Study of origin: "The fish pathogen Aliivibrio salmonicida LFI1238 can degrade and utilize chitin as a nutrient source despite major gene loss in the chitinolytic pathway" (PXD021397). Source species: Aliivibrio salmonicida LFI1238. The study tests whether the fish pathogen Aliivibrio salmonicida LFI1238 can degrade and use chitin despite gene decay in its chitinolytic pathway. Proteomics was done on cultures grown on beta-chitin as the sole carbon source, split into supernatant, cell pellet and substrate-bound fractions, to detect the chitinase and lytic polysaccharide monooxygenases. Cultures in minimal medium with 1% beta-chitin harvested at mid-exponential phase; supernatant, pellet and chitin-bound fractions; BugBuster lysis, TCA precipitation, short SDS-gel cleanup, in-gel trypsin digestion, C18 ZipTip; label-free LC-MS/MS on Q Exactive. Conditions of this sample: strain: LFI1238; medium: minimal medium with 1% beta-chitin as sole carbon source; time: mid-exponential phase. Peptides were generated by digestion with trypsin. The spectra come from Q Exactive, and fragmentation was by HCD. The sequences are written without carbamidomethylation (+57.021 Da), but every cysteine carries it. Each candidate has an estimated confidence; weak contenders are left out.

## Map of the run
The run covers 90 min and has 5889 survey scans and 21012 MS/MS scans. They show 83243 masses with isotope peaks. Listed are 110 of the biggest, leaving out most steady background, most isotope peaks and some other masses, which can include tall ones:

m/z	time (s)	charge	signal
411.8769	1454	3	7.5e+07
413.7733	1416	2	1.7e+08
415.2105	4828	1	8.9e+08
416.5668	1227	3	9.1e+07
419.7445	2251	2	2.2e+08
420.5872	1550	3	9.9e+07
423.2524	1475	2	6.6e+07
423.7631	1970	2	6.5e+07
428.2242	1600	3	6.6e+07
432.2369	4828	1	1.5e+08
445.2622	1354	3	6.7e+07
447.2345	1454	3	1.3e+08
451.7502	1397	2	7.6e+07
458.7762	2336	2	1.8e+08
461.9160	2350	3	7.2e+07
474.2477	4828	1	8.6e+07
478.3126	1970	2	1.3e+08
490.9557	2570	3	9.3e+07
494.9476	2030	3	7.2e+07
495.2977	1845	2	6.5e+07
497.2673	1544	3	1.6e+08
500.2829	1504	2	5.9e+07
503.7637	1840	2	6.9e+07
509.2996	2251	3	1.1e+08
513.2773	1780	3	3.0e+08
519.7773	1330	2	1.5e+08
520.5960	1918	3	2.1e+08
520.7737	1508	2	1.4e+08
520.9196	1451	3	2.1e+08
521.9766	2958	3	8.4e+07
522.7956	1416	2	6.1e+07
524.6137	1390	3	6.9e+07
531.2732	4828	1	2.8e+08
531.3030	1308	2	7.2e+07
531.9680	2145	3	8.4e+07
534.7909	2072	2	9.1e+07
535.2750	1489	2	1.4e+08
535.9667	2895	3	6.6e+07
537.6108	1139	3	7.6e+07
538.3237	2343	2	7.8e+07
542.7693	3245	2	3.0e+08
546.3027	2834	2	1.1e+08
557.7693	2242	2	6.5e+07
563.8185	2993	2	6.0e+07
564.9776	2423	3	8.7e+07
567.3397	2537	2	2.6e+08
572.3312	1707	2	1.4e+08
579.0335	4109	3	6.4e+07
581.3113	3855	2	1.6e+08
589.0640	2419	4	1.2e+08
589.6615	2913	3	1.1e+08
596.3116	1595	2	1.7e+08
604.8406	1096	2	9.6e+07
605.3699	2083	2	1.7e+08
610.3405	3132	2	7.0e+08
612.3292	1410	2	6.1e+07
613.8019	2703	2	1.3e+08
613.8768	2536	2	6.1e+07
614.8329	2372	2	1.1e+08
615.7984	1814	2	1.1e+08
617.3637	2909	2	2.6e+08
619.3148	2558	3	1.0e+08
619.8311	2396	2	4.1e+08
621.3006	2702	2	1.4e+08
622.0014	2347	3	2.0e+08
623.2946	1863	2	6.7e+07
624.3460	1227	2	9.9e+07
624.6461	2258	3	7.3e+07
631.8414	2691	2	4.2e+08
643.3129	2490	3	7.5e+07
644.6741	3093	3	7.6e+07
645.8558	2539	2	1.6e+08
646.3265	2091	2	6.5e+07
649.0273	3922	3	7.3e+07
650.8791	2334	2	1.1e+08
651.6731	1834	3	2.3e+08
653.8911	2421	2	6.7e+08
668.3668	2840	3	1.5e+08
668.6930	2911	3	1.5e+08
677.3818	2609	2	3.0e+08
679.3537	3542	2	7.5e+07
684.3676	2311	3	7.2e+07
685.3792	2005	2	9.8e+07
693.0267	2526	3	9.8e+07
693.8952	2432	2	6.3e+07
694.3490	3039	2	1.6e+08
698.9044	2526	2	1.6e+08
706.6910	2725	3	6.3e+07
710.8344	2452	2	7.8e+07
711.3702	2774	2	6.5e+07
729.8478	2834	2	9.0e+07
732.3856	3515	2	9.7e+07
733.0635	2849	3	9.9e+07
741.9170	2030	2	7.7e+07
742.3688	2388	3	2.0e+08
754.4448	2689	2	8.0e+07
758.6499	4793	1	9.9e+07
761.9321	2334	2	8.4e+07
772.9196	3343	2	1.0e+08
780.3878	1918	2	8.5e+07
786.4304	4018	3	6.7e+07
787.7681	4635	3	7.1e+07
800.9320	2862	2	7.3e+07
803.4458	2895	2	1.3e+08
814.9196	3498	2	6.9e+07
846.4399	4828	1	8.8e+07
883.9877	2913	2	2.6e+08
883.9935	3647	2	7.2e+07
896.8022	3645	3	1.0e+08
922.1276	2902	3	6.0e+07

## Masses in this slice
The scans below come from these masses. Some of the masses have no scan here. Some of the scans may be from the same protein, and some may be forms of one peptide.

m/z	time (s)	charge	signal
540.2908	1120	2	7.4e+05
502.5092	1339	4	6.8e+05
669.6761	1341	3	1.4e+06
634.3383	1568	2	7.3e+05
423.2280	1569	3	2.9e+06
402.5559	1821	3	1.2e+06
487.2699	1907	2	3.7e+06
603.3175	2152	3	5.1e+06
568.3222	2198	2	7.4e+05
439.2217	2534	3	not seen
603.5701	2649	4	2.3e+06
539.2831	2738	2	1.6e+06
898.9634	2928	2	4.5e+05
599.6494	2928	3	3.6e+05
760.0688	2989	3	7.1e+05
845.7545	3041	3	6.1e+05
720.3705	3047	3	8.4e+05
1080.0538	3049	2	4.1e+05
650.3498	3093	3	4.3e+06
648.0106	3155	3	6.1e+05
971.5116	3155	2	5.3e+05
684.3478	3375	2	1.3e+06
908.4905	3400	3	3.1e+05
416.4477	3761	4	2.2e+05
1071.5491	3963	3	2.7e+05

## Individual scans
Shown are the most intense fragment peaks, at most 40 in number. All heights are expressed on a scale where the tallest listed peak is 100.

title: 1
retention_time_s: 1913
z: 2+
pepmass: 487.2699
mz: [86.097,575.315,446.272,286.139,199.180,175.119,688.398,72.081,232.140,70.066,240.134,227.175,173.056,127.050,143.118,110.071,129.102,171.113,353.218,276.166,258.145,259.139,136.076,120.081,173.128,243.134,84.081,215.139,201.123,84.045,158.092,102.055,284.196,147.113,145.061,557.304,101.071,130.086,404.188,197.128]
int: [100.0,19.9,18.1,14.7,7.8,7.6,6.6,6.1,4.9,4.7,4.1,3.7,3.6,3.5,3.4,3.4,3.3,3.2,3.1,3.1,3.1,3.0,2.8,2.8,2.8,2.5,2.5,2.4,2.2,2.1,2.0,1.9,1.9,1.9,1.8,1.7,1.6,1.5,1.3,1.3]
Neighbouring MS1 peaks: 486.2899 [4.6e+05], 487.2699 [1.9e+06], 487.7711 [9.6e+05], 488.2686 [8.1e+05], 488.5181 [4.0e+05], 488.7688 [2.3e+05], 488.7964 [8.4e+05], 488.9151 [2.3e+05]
Annotation: y1 +R at 175.119, y2 +T at 276.166, y4 +GI at 446.272, y5 +E at 575.315, y6 +L at 688.398, b2 +GD at 173.056, b3 +L at 286.139, y1-NH3 at 158.092, y2-NH3 at 259.139, y5-H2O at 557.304, a2 at 145.061, a3 at 258.145, internal GI-CO at 143.118, internal GI at 171.113, internal IT-H2O at 197.128, internal LL-CO at 199.180, internal IT at 215.139, internal LL at 227.175, internal LE at 243.134, immonium E-H2O at 84.045, immonium L/I at 86.097, immonium E at 102.055
First choice: GDLLEGITR - very high

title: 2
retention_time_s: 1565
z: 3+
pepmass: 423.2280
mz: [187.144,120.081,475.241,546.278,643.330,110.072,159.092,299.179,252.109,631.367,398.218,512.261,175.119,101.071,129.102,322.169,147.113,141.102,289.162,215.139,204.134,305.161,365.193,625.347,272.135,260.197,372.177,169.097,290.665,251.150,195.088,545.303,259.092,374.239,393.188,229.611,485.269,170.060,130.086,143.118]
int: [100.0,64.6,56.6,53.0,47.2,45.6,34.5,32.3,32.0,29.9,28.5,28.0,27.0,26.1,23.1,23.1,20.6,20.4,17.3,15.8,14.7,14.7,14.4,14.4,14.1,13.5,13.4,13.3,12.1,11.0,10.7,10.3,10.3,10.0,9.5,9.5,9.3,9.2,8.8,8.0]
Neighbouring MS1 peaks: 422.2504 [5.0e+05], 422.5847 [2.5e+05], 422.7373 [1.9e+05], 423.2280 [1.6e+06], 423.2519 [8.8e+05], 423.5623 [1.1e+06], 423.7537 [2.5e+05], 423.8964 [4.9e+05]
Annotation: y1 +R at 175.119, y2 +N at 289.162, y3 +W at 475.241, y4 +A at 546.278, y5 +P at 643.330, y5++ at 322.169, b3 +FLH at 398.218, b4 +N at 512.261, b5 +I at 625.347, y2-NH3 at 272.135, y3-NH3++ at 229.611, internal PA-CO at 141.102, internal PA at 169.097, internal LH at 251.150, internal HN at 252.109, internal LHN at 365.193, immonium H at 110.072, immonium F at 120.081, immonium W at 159.092
First choice: FLHNIPAWNR - very high

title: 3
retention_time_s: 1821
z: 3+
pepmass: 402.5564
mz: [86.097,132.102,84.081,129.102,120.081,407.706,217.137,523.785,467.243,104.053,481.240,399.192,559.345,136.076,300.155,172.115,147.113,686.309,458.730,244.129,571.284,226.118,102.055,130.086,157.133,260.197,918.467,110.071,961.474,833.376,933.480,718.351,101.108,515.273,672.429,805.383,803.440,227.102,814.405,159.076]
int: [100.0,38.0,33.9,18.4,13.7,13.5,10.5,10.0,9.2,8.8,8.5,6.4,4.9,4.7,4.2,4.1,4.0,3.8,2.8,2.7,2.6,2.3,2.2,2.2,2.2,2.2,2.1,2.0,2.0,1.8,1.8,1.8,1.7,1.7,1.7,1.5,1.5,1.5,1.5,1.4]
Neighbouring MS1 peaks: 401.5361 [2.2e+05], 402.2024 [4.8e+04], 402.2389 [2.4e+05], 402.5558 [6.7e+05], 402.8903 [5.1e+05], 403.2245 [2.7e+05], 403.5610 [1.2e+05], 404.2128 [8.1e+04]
Annotation: y1 +L at 132.102, b2 +KD at 244.129, b7 at 814.405, b7++ at 407.706, b8 +F at 961.474, b8++ at 481.240, b2-H2O at 226.118, b2-NH3 at 227.102, b7-NH3++ at 399.192, a1 at 101.108, a8 at 933.480, internal AEV at 300.155, immonium K-NH3 at 84.081, immonium L/I at 86.097, immonium E at 102.055, immonium F at 120.081
First choice: KDAEVRDFIL - high

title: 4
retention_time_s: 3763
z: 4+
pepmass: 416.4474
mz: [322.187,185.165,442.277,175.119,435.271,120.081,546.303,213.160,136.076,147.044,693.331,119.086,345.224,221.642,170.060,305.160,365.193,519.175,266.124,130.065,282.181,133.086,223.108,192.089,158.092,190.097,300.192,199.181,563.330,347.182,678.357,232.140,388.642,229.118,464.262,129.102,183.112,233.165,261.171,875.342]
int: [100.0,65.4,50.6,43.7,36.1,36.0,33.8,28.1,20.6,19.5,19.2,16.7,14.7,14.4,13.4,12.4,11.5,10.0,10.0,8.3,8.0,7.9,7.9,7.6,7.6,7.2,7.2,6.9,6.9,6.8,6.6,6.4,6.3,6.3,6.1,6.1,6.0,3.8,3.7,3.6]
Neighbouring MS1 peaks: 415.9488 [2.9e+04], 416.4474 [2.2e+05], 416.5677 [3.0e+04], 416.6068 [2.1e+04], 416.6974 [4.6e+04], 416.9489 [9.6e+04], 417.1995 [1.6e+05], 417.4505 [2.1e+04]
Annotation: -
First choice: unassigned

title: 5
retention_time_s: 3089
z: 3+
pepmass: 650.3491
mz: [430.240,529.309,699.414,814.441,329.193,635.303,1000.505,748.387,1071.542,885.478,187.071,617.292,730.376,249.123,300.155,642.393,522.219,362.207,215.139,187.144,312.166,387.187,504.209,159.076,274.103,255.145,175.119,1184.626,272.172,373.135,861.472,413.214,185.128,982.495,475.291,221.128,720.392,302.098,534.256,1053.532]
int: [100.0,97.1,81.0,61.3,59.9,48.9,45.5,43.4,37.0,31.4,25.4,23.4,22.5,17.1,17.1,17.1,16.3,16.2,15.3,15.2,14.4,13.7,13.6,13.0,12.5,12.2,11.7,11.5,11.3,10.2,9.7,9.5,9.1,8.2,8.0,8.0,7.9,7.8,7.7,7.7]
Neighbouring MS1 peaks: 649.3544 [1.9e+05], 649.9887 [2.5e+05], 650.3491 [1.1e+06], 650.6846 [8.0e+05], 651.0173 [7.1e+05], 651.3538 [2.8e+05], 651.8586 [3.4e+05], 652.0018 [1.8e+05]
Annotation: y1 +R at 175.119, y2 +P at 272.172, y5 +GLS at 529.309, y12++ at 730.376, y2-NH3 at 255.145
First choice: VFEINRNFRNEGLSPR selected as M+1 - low

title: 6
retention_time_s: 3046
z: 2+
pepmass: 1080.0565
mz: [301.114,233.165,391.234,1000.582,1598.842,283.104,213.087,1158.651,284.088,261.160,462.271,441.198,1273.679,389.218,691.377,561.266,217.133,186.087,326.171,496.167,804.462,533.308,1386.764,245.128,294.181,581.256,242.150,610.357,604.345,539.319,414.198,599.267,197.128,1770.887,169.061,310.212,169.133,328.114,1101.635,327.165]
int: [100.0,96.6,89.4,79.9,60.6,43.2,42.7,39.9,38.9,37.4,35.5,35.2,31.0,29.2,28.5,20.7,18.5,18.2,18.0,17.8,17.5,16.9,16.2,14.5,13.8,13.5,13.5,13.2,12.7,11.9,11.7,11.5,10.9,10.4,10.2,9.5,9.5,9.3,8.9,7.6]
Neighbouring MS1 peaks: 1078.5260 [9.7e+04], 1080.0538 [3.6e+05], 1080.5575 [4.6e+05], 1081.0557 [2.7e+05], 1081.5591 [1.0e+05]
Annotation: y2 +FK at 294.181, y3 +P at 391.234, y4 +A at 462.271, y5 +A at 533.308, y6 +A at 604.345, y7 +S at 691.377, y8 +L at 804.462, y10 +PV at 1000.582, y11 +T at 1101.635, y12 +G at 1158.651, y13 +D at 1273.679, y14 +L at 1386.764, y16 +PD at 1598.842, y18 +GD at 1770.887, b2 +FI at 261.160, b3 +Q at 389.218, b5 +GD at 561.266, a2 at 233.165, internal PV-CO at 169.133, internal QG at 186.087, internal PV at 197.128, internal DP at 213.087, internal PF-CO at 217.133, internal IQ at 242.150, internal PF at 245.128, internal QGD at 301.114, internal PVL at 310.212, internal PDL at 326.171, internal DPD at 328.114, internal IQGD at 414.198, internal DPDL at 441.198, internal PVLSAA at 539.319, internal PDLDGT at 599.267
First choice: FIQGDPDLDGTPVLSAAAPFK - very high

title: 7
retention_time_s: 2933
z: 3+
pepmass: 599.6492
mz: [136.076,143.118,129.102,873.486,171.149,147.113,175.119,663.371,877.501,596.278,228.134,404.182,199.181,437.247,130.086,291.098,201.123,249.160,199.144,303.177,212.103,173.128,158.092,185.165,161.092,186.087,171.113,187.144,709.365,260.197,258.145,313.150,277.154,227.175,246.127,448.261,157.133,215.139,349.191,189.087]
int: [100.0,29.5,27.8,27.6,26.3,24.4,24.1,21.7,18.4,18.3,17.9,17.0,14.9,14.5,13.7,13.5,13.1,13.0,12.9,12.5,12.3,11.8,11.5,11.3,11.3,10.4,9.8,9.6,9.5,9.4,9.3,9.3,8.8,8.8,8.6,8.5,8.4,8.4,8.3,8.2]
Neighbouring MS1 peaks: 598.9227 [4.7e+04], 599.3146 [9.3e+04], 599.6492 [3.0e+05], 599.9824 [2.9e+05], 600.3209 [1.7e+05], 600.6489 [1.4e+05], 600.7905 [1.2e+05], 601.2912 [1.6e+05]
Annotation: y1 +K at 147.113, y3 +AM at 349.191, y4 +V at 448.261, y8 at 873.486, y8++ at 437.247, b2 +NA at 186.087, y1-H2O at 129.102, y1-NH3 at 130.086, a2 at 158.092, internal PNT at 313.150, immonium Y at 136.076
First choice: NAADLYLYPNTLVAMK - high

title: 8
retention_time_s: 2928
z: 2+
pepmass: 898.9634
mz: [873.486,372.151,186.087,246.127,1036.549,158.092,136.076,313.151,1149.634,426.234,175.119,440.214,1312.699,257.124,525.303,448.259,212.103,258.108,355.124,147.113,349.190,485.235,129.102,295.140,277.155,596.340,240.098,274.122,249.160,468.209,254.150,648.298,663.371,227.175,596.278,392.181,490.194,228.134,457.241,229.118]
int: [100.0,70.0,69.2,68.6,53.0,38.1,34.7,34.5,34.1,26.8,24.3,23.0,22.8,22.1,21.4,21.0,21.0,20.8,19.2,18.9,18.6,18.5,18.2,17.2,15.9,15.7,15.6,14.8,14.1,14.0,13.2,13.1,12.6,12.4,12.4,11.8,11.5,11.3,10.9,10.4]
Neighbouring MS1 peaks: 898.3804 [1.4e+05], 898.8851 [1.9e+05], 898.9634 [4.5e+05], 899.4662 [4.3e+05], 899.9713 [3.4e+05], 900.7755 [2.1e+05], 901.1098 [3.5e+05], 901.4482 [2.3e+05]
The same neutral mass as scan 7, in a different charge state and at about the same time. The peaks in common include scan 7's b2, y1, y3, y4 and y8.
Annotation: y1 +K at 147.113, y3 +AM at 349.190, y4 +V at 448.259, y8 at 873.486, y9 +Y at 1036.549, y10 +L at 1149.634, y11 +Y at 1312.699, b2 +NA at 186.087, b3 +A at 257.124, b4 +D at 372.151, b5 +L at 485.235, b6 +Y at 648.298, y1-H2O at 129.102, b3-NH3 at 240.098, b4-NH3 at 355.124, b5-NH3 at 468.209, a2 at 158.092, a5 at 457.241, internal PN at 212.103, internal DL at 229.118, internal LY-CO at 249.160, internal AAD at 258.108, internal LY at 277.155, internal PNT-H2O at 295.140, internal PNT at 313.151, internal DLY at 392.181, internal PNTL at 426.234, internal PNTLV at 525.303, internal PNTLVA at 596.340, immonium Y at 136.076
First choice: NAADLYLYPNTLVAMK - very high

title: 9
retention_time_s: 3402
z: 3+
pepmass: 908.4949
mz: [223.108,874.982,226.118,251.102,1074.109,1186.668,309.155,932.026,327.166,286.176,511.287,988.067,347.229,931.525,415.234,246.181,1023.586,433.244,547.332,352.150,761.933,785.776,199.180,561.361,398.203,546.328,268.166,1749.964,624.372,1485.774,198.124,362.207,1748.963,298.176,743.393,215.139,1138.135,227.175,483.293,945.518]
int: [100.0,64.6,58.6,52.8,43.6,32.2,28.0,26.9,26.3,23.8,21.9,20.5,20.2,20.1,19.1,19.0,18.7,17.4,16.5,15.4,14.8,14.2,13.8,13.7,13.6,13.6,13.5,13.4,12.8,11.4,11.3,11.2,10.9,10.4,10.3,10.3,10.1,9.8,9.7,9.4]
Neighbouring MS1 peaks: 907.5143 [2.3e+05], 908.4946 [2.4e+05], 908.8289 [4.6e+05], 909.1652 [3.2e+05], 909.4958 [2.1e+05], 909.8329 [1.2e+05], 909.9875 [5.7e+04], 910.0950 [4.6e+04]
Annotation: y2 +VK at 246.181, y3 +T at 347.229, y5 +TL at 561.361, y13++ at 761.933, y15 +PE at 1748.963, y15++ at 874.982, y16++ +L at 931.525, y17++ +L at 988.067, y18++ +A at 1023.586, y19++ +T at 1074.109, y20++ +Q at 1138.135, y21++ +P at 1186.668, b2 +SY at 251.102, b3 +T at 352.150, a2 at 223.108, internal PQ-CO at 198.124, internal LL-CO at 199.180, internal TL at 215.139, internal PQ at 226.118, internal LL at 227.175, internal TAL-H2O at 268.166, internal TAL at 286.176, internal TPQ-H2O at 309.155, internal TPQ at 327.166, internal PQTA at 398.203, internal PQTAL at 511.287, internal PQTALL at 624.372, y16++ isotope at 932.026, y15 isotope at 1749.964
First choice: SYTPQTALLPEPDRFALYVTLTVK - very high

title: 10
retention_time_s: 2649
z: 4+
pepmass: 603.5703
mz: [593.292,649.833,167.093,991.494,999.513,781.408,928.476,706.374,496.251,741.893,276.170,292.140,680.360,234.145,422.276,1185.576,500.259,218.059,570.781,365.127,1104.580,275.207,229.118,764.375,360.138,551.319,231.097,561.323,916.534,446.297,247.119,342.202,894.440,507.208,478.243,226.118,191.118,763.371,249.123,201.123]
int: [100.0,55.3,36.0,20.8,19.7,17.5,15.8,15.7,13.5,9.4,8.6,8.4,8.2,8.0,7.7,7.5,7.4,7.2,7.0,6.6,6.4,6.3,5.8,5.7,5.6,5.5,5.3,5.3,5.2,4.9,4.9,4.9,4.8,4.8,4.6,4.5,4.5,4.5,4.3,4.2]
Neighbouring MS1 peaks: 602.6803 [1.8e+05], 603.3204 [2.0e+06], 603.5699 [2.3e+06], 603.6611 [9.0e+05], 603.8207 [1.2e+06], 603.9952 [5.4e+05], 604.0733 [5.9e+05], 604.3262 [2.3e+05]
Annotation: -
First choice: unassigned

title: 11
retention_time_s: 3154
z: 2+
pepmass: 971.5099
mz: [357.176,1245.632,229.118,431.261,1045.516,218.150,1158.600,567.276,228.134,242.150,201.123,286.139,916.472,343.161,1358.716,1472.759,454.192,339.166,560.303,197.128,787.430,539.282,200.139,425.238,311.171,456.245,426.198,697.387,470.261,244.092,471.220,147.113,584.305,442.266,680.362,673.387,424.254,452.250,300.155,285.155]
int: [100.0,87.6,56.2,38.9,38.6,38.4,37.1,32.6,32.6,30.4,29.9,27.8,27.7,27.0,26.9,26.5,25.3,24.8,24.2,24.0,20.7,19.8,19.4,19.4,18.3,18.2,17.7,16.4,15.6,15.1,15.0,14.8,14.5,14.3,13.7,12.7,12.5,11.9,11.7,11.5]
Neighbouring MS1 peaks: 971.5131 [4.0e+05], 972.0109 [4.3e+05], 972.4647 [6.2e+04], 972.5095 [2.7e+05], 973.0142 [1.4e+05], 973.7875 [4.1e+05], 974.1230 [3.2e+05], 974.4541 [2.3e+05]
Annotation: y1 +K at 147.113, y2 +A at 218.150, y4 +NV at 431.261, y5 +E at 560.303, y6 +L at 673.387, y7 +N at 787.430, y8 +E at 916.472, y9 +E at 1045.516, y10 +L at 1158.600, y11 +S at 1245.632, y12 +L at 1358.716, y13 +N at 1472.759, b3 +GAI at 242.150, b4 +D at 357.176, b5 +L at 470.261, b6 +N at 584.305, b7 +L at 697.387, y2-H2O at 200.139, y2-NH3 at 201.123, b4-H2O at 339.166, b5-H2O at 452.250, b6-NH3 at 567.276, b7-NH3 at 680.362, a5 at 442.266, internal LN at 228.134, internal ID at 229.118, internal EN at 244.092, internal NVA at 285.155, internal AID at 300.155, internal DLN at 343.161, internal IDLN at 456.245, internal NLEN at 471.220
First choice: GAIDLNLSLEENLENVAK - very high

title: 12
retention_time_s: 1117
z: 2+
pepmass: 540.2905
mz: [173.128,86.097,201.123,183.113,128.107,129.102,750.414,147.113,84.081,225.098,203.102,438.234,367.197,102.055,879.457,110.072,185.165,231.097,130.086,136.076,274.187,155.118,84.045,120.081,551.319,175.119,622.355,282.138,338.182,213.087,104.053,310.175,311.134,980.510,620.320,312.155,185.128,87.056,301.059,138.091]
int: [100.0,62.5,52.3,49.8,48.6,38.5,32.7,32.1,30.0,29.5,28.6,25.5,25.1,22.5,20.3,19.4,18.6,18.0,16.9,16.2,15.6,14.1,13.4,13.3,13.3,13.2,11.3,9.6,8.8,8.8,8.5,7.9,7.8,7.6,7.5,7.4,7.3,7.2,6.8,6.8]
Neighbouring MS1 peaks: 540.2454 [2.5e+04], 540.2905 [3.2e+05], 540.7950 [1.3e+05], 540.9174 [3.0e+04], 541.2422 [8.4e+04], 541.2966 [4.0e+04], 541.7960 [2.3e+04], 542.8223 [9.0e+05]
Annotation: y1 +K at 147.113, y2 +Y at 310.175, y3 +G at 367.197, y4 +A at 438.234, y5 +L at 551.319, y6 +A at 622.355, y8 +GA at 750.414, y9 +E at 879.457, y10 +T at 980.510, b2 +VT at 201.123, y1-H2O at 129.102, y1-NH3 at 130.086, b2-H2O at 183.113, b3-H2O at 312.155, a2 at 173.128, internal AL at 185.128, internal TE-CO at 203.102, internal TE-H2O at 213.087, internal TE at 231.097, immonium E-H2O at 84.045, immonium K-NH3 at 84.081, immonium L/I at 86.097, immonium E at 102.055, immonium Y at 136.076
First choice: VTEGAALAGYK - very high

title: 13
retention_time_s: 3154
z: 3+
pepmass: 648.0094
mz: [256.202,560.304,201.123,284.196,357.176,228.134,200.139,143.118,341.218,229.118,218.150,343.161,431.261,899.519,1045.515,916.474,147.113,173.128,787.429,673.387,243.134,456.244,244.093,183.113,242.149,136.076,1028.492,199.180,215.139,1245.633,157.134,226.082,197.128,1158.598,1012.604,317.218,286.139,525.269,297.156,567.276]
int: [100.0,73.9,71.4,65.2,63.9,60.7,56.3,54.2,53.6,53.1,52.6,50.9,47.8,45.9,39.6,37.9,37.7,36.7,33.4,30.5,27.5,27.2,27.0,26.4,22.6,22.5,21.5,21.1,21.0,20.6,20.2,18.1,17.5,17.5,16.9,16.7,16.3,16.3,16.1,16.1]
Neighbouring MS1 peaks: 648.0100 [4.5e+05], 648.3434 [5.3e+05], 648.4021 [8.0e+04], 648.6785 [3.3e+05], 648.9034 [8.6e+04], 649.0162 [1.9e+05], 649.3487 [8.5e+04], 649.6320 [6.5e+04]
The same neutral mass as scan 11, at another charge and at about the same time. The peaks in common include that scan's y4, y5, y6, y7, y8, y9, y10 and y11.
Annotation: y1 +K at 147.113, y2 +A at 218.150, y3 +V at 317.218, y4 +N at 431.261, y5 +E at 560.304, y6 +L at 673.387, y7 +N at 787.429, y8 +E at 916.474, y9 +E at 1045.515, y10 +L at 1158.598, y11 +S at 1245.633, b3 +GAI at 242.149, b4 +D at 357.176, y2-H2O at 200.139, y2-NH3 at 201.123, y9-NH3 at 1028.492, b6-NH3 at 567.276, internal LE-CO at 215.139, internal EN-H2O at 226.082, internal LN at 228.134, internal ID at 229.118, internal LE at 243.134, internal EN at 244.093, internal LNL at 341.218, internal DLN at 343.161, internal IDLN at 456.244
First choice: GAIDLNLSLEENLENVAK - very high

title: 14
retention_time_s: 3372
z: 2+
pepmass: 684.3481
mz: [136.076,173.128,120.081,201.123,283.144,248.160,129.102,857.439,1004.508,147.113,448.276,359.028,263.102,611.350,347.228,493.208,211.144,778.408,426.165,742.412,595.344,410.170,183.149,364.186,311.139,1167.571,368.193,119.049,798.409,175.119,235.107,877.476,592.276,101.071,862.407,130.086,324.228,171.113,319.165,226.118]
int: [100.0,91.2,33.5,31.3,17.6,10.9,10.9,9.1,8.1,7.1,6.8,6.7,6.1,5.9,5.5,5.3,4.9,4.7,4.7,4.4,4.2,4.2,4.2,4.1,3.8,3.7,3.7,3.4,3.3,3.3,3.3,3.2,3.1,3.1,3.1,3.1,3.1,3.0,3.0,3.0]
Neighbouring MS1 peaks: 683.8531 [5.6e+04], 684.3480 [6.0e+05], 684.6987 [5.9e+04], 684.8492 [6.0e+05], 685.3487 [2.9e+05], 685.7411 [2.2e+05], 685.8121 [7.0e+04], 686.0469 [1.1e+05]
Annotation: y1 +K at 147.113, y2 +T at 248.160, y3 +V at 347.228, y4 +T at 448.276, y5 +F at 595.344, y6 +F at 742.412, y7 +D at 857.439, y8 +F at 1004.508, y9 +Y at 1167.571, b2 +SL at 201.123, b3 +Y at 364.186, y1-H2O at 129.102, y1-NH3 at 130.086, a2 at 173.128, internal FD-CO at 235.107, internal FD at 263.102, internal YF-CO at 283.144, internal YF at 311.139, internal FDF at 410.170, internal YFD at 426.165, immonium F at 120.081, immonium Y at 136.076
First choice: SLYFDFFTVTK - very high

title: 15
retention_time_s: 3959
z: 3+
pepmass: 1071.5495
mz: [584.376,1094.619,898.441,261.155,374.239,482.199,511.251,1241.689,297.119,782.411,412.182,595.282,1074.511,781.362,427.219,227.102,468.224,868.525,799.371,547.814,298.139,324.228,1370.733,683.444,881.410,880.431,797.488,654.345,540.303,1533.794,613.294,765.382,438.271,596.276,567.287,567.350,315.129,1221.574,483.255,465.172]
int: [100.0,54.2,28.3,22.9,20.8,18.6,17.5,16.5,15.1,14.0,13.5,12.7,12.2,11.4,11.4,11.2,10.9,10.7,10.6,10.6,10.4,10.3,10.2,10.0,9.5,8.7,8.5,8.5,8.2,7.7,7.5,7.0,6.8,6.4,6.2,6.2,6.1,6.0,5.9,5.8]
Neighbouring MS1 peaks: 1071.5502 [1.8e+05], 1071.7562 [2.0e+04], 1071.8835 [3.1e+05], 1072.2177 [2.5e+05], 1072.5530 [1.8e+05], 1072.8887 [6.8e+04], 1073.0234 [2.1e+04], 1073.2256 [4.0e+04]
Annotation: y2 +NK at 261.155, y3 +L at 374.239, y5 +PI at 584.376, y6 +V at 683.444, y7 +N at 797.488, y8 +A at 868.525, y10 +PE at 1094.619, y10++ at 547.814, y11 +F at 1241.689, y12 +E at 1370.733, y13 +Y at 1533.794, b3 +EGQ at 315.129, b6 +QGL at 613.294, b7 +W at 799.371, b8 +V at 898.441, y5-NH3 at 567.350, b3-H2O at 297.119, b5-H2O at 482.199, b6-H2O at 595.282, b7-H2O at 781.362, b8-H2O at 880.431, b8-NH3 at 881.410, internal PE at 227.102, internal PEA at 298.139, internal PIL at 324.228, internal PEAN at 412.182, internal PISE at 427.219, internal PILN at 438.271, internal PEANV at 511.251, internal PISEL at 540.303, internal PISELN at 654.345
First choice: EGQQGLWVPISELNQYEFPEANVPILNK - very high

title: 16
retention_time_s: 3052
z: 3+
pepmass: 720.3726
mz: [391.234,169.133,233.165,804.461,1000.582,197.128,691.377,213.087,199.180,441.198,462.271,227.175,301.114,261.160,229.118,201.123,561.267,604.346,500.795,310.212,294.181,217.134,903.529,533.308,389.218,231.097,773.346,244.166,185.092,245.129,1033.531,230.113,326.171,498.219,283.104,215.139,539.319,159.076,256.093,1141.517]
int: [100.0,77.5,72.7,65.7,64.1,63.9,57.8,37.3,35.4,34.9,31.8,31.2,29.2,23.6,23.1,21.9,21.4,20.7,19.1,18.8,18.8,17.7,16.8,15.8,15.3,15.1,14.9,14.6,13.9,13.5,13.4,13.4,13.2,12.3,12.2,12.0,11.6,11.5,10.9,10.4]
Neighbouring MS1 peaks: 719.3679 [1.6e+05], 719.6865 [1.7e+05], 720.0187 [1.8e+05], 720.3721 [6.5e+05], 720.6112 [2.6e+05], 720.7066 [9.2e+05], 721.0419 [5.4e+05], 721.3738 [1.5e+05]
Same neutral mass as scan 6, at another charge and at about the same time. Recurring here: scan 6's y2, y3, y4, y5, y6, y7, y8 and y10.
Annotation: y2 +FK at 294.181, y3 +P at 391.234, y4 +A at 462.271, y5 +A at 533.308, y6 +A at 604.346, y7 +S at 691.377, y8 +L at 804.461, y9 +V at 903.529, y10 +P at 1000.582, y10++ at 500.795, b2 +FI at 261.160, b3 +Q at 389.218, b5 +GD at 561.267, b7 +PD at 773.346, b11-H2O at 1141.517, a2 at 233.165, internal GT at 159.076, internal PV-CO at 169.133, internal DP-CO at 185.092, internal PV at 197.128, internal LS at 201.123, internal DP at 213.087, internal PF-CO at 217.134, internal DL at 229.118, internal SAA at 230.113, internal PF at 245.129, internal QGD at 301.114, internal PVL at 310.212, internal PDL at 326.171, internal DPDL at 441.198, internal PDLDG at 498.219, internal PVLSAA at 539.319
First choice: FIQGDPDLDGTPVLSAAAPFK - very high

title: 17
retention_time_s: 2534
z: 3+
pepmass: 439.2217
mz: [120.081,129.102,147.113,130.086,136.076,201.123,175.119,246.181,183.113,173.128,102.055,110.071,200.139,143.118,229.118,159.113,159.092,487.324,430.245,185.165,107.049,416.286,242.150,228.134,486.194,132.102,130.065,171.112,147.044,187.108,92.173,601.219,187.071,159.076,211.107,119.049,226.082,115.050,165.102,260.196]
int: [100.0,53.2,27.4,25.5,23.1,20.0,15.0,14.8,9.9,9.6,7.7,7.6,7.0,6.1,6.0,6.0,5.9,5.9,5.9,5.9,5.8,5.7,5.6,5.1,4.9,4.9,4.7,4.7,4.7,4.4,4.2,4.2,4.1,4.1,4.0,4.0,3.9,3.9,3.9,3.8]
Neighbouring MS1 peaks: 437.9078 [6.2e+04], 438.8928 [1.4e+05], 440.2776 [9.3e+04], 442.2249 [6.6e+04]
Annotation: y1 +K at 147.113, y3++ +LG at 159.113, y1-NH3 at 130.086, y2-NH3 at 187.108, a2 at 129.102, internal ALG at 242.150, immonium W at 159.092
First choice: VGNMPAWGDALGK - low

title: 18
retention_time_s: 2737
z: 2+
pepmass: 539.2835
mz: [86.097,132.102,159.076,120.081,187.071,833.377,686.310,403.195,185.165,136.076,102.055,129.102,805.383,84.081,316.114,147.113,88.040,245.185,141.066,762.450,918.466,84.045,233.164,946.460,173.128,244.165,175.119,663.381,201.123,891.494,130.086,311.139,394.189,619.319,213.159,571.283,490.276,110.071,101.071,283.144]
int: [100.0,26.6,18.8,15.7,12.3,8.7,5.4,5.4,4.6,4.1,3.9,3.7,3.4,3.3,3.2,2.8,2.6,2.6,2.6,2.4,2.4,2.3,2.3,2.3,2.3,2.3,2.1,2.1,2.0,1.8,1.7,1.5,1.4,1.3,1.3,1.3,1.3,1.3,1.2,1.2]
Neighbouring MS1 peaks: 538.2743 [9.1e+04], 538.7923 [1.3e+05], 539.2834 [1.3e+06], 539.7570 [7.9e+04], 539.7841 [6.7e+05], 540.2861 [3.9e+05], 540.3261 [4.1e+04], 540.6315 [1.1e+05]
Against scan 3, this peptide measures about 128.09 Da lighter. The peaks in common include scan 3's y1. Moved by the same mass: scan 3's b7 to 686.310 (b6 here), b8 to 833.377 (b7 here).
Annotation: y1 +L at 132.102, y2 +I at 245.185, y5 +RDF at 663.381, y6 +V at 762.450, y7 +E at 891.494, b2 +DA at 187.071, b3 +E at 316.114, b5 +VR at 571.283, b6 +D at 686.310, b7 +F at 833.377, b8 +I at 946.460, a1 at 88.040, a2 at 159.076, a7 at 805.383, a8 at 918.466, immonium E-H2O at 84.045, immonium L/I at 86.097, immonium E at 102.055, immonium F at 120.081
First choice: DAEVRDFIL - very high

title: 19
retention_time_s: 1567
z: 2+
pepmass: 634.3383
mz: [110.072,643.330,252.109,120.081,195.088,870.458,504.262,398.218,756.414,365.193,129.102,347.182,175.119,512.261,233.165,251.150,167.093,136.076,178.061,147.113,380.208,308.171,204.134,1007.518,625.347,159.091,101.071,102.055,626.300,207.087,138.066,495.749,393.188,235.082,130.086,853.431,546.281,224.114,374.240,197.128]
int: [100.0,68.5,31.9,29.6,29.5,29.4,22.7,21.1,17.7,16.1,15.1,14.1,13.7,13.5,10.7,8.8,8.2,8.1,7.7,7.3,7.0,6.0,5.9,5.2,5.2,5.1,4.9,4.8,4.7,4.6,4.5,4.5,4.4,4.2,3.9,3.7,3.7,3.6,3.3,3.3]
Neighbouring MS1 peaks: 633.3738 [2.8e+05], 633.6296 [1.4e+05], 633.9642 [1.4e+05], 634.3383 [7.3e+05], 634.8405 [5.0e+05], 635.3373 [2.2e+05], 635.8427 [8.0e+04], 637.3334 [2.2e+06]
The same neutral mass as scan 2, at another charge and at about the same time. The peaks in common include scan 2's b3, b4, b5, y1, y4 and y5.
Annotation: y1 +R at 175.119, y4 +AWN at 546.281, y5 +P at 643.330, y6 +I at 756.414, y7 +N at 870.458, y8 +H at 1007.518, y8++ at 504.262, b3 +FLH at 398.218, b4 +N at 512.261, b5 +I at 625.347, y5-NH3 at 626.300, y7-NH3 at 853.431, y8-NH3++ at 495.749, b3-H2O at 380.208, a2 at 233.165, internal HN-CO at 224.114, internal LH at 251.150, internal HN at 252.109, internal LHN at 365.193, immonium H at 110.072, immonium F at 120.081, immonium W at 159.091
First choice: FLHNIPAWNR - very high

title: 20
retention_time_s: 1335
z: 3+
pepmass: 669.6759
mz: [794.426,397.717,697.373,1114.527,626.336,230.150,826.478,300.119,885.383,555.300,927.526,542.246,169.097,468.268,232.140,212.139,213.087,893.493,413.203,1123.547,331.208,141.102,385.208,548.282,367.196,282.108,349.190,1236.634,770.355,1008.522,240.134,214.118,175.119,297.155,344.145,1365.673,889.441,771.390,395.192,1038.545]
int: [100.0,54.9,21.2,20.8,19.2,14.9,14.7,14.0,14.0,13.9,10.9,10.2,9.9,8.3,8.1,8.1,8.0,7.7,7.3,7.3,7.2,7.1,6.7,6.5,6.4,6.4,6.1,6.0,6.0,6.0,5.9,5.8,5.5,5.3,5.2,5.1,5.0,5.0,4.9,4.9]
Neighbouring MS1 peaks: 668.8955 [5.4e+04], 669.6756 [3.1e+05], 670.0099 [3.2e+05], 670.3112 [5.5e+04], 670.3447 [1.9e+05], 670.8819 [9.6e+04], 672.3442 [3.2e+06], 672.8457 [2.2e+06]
Annotation: y1 +R at 175.119, y2 +G at 232.140, y3 +V at 331.208, y4 +H at 468.268, y5 +S at 555.300, y6 +A at 626.336, y7 +A at 697.373, y7++ at 349.190, y8 +P at 794.426, y8++ at 397.717, y9 +V at 893.493, y10 +D at 1008.522, y11 +D at 1123.547, y12 +L at 1236.634, y13 +E at 1365.673, y17++ at 889.441, b2 +TK at 230.150, b7 at 771.390, b10 +LDD at 1114.527, b2-H2O at 212.139, internal PA-CO at 141.102, internal PA at 169.097, internal PD at 213.087, internal PAA at 240.134, internal PDS-H2O at 282.108, internal PDS at 300.119, internal LDD at 344.145, internal PDSI at 413.203, internal PDSIE at 542.246
First choice: TKPDSIELDDVPAASHVGR - very high

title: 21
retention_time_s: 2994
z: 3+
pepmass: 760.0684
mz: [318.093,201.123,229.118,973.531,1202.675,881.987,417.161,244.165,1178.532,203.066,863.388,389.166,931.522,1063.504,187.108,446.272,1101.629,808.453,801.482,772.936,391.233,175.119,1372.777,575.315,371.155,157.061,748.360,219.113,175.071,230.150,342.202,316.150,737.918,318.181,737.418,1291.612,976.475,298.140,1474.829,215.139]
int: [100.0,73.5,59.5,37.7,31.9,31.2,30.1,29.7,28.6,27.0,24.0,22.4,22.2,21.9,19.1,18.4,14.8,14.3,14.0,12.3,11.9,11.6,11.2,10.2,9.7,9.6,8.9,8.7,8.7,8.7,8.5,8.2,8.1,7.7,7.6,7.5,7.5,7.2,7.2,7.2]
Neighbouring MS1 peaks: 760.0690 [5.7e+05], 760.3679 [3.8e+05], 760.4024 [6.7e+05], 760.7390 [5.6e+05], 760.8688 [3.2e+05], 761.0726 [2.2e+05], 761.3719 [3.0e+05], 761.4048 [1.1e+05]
Compared with scan 1, the neutral mass is about 1304.66 Da heavier. The peaks in common include that scan's y1, y4 and y5.
Annotation: y1 +R at 175.119, y4 +GIT at 446.272, y5 +E at 575.315, y7 +LL at 801.482, y9 +GD at 973.531, y10 +K at 1101.629, y11 +T at 1202.675, y13 +GI at 1372.777, y14++ +T at 737.418, y15++ +A at 772.936, y16++ +A at 808.453, y17++ +F at 881.987, y18++ +V at 931.522, b2 +SD at 203.066, b3 +D at 318.093, b4 +V at 417.161, a2 at 175.071, a4 at 389.166, internal IT at 215.139, internal FA at 219.113, internal TK at 230.150, internal VFA at 318.181, y14++ isotope at 737.918
First choice: SDDVVFAATGITKGDLLEGITR - very high
Probable co-eluting peptide: DLLDSIDNQDFPK [z=2] - b2 at 229.118, y2 at 244.165, b3 at 342.202, y3 at 391.233, y6 at 748.360, y7 at 863.388, y8 at 976.475, y9 at 1063.504, y10 at 1178.532, y11 at 1291.612

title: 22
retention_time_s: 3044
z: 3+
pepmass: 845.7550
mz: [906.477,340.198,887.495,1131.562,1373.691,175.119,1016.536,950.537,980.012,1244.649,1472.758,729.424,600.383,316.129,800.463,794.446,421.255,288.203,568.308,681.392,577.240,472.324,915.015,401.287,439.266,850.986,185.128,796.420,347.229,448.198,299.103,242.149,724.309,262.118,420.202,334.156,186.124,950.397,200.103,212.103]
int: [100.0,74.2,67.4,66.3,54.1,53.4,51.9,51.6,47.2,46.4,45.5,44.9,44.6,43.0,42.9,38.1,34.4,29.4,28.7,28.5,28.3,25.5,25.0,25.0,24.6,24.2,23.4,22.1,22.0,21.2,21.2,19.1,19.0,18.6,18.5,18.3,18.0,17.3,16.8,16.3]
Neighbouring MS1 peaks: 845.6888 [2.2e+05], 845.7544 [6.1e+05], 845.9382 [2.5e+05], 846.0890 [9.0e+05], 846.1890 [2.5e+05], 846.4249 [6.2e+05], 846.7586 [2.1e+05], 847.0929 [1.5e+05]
Annotation: y1 +R at 175.119, y2 +I at 288.203, y3 +L at 401.287, y4 +A at 472.324, y5 +Q at 600.383, y6 +E at 729.424, y7 +A at 800.463, y8 +S at 887.495, y9 +E at 1016.536, y10 +D at 1131.562, y11 +L at 1244.649, y12 +E at 1373.691, y13 +V at 1472.758, y17++ at 906.477, y18++ +F at 980.012, b3 +GGF at 262.118, b4 +W at 448.198, b5 +E at 577.240, b6 +F at 724.309, a4 at 420.202, internal AL at 185.128, internal GK at 186.124, internal QA at 200.103, internal PGG at 212.103, internal WE at 316.129, internal FW at 334.156, internal PGGK at 340.198, internal PGGKV at 439.266, internal PGGKVE at 568.308
First choice: GGFWEFPGGKVELDESAEQALIR - very high

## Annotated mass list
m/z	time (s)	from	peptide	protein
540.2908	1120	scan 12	VTEGAALAGYK	glpX
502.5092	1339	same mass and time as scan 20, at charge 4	TKPDSIELDDVPAASHVGR	Dyp-type peroxidase (B6EJR3)
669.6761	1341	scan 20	TKPDSIELDDVPAASHVGR	Dyp-type peroxidase (B6EJR3)
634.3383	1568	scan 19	FLHNIPAWNR	Dyp-type peroxidase (B6EJR3)
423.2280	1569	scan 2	FLHNIPAWNR	Dyp-type peroxidase (B6EJR3)
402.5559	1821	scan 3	KDAEVRDFIL	glpX
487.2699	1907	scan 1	GDLLEGITR	glpX
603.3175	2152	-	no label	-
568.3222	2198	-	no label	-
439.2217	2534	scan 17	VGNMPAWGDALGK (only a guess)	Cbb3-type cytochrome c oxidase subunit (B6ELT3), if the peptide is right
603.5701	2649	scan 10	no label	-
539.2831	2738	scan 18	DAEVRDFIL	glpX
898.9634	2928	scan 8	NAADLYLYPNTLVAMK	cpdB
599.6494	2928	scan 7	NAADLYLYPNTLVAMK	cpdB
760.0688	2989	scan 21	SDDVVFAATGITKGDLLEGITR	glpX
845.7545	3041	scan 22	GGFWEFPGGKVELDESAEQALIR	mutT
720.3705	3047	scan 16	FIQGDPDLDGTPVLSAAAPFK	cpdB
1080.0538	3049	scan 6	FIQGDPDLDGTPVLSAAAPFK	cpdB
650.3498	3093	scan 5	VFEINRNFRNEGLSPR selected as M+1 (only a guess)	-
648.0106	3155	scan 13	GAIDLNLSLEENLENVAK	glpX
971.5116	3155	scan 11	GAIDLNLSLEENLENVAK	glpX
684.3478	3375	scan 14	SLYFDFFTVTK	mutT
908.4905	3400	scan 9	SYTPQTALLPEPDRFALYVTLTVK	Dyp-type peroxidase (B6EJR3)
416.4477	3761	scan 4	no label	-
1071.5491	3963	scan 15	EGQQGLWVPISELNQYEFPEANVPILNK	mutT

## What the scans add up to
- Scans 1, 3, 11, 12, 13, 18 and 21: 6 peptides of Fructose-1,6-bisphosphatase (glpX, B6EPL8). These scans cover residues 12-22, 130-147, 274-295 and 326-335 of its 335 residues.
- Scans 2, 9, 19 and 20: 3 peptides of Dyp-type peroxidase (VSAL_I2360, B6EJR3). These scans cover residues 2-25, 177-186 and 199-217 of its 301 residues.
- Scans 6, 7, 8 and 16: 2 peptides of 2',3'-cyclic-nucleotide 2'-phosphodiesterase/3'-nucleotidase (cpdB, B6ELP1). These scans cover residues 403-423 and 446-461 of its 660 residues.
- Scans 14, 15 and 22: 3 peptides of 8-oxo-dGTP diphosphatase (mutT, B6ELG7). These scans cover residues 31-53, 80-90 and 99-126 of its 133 residues.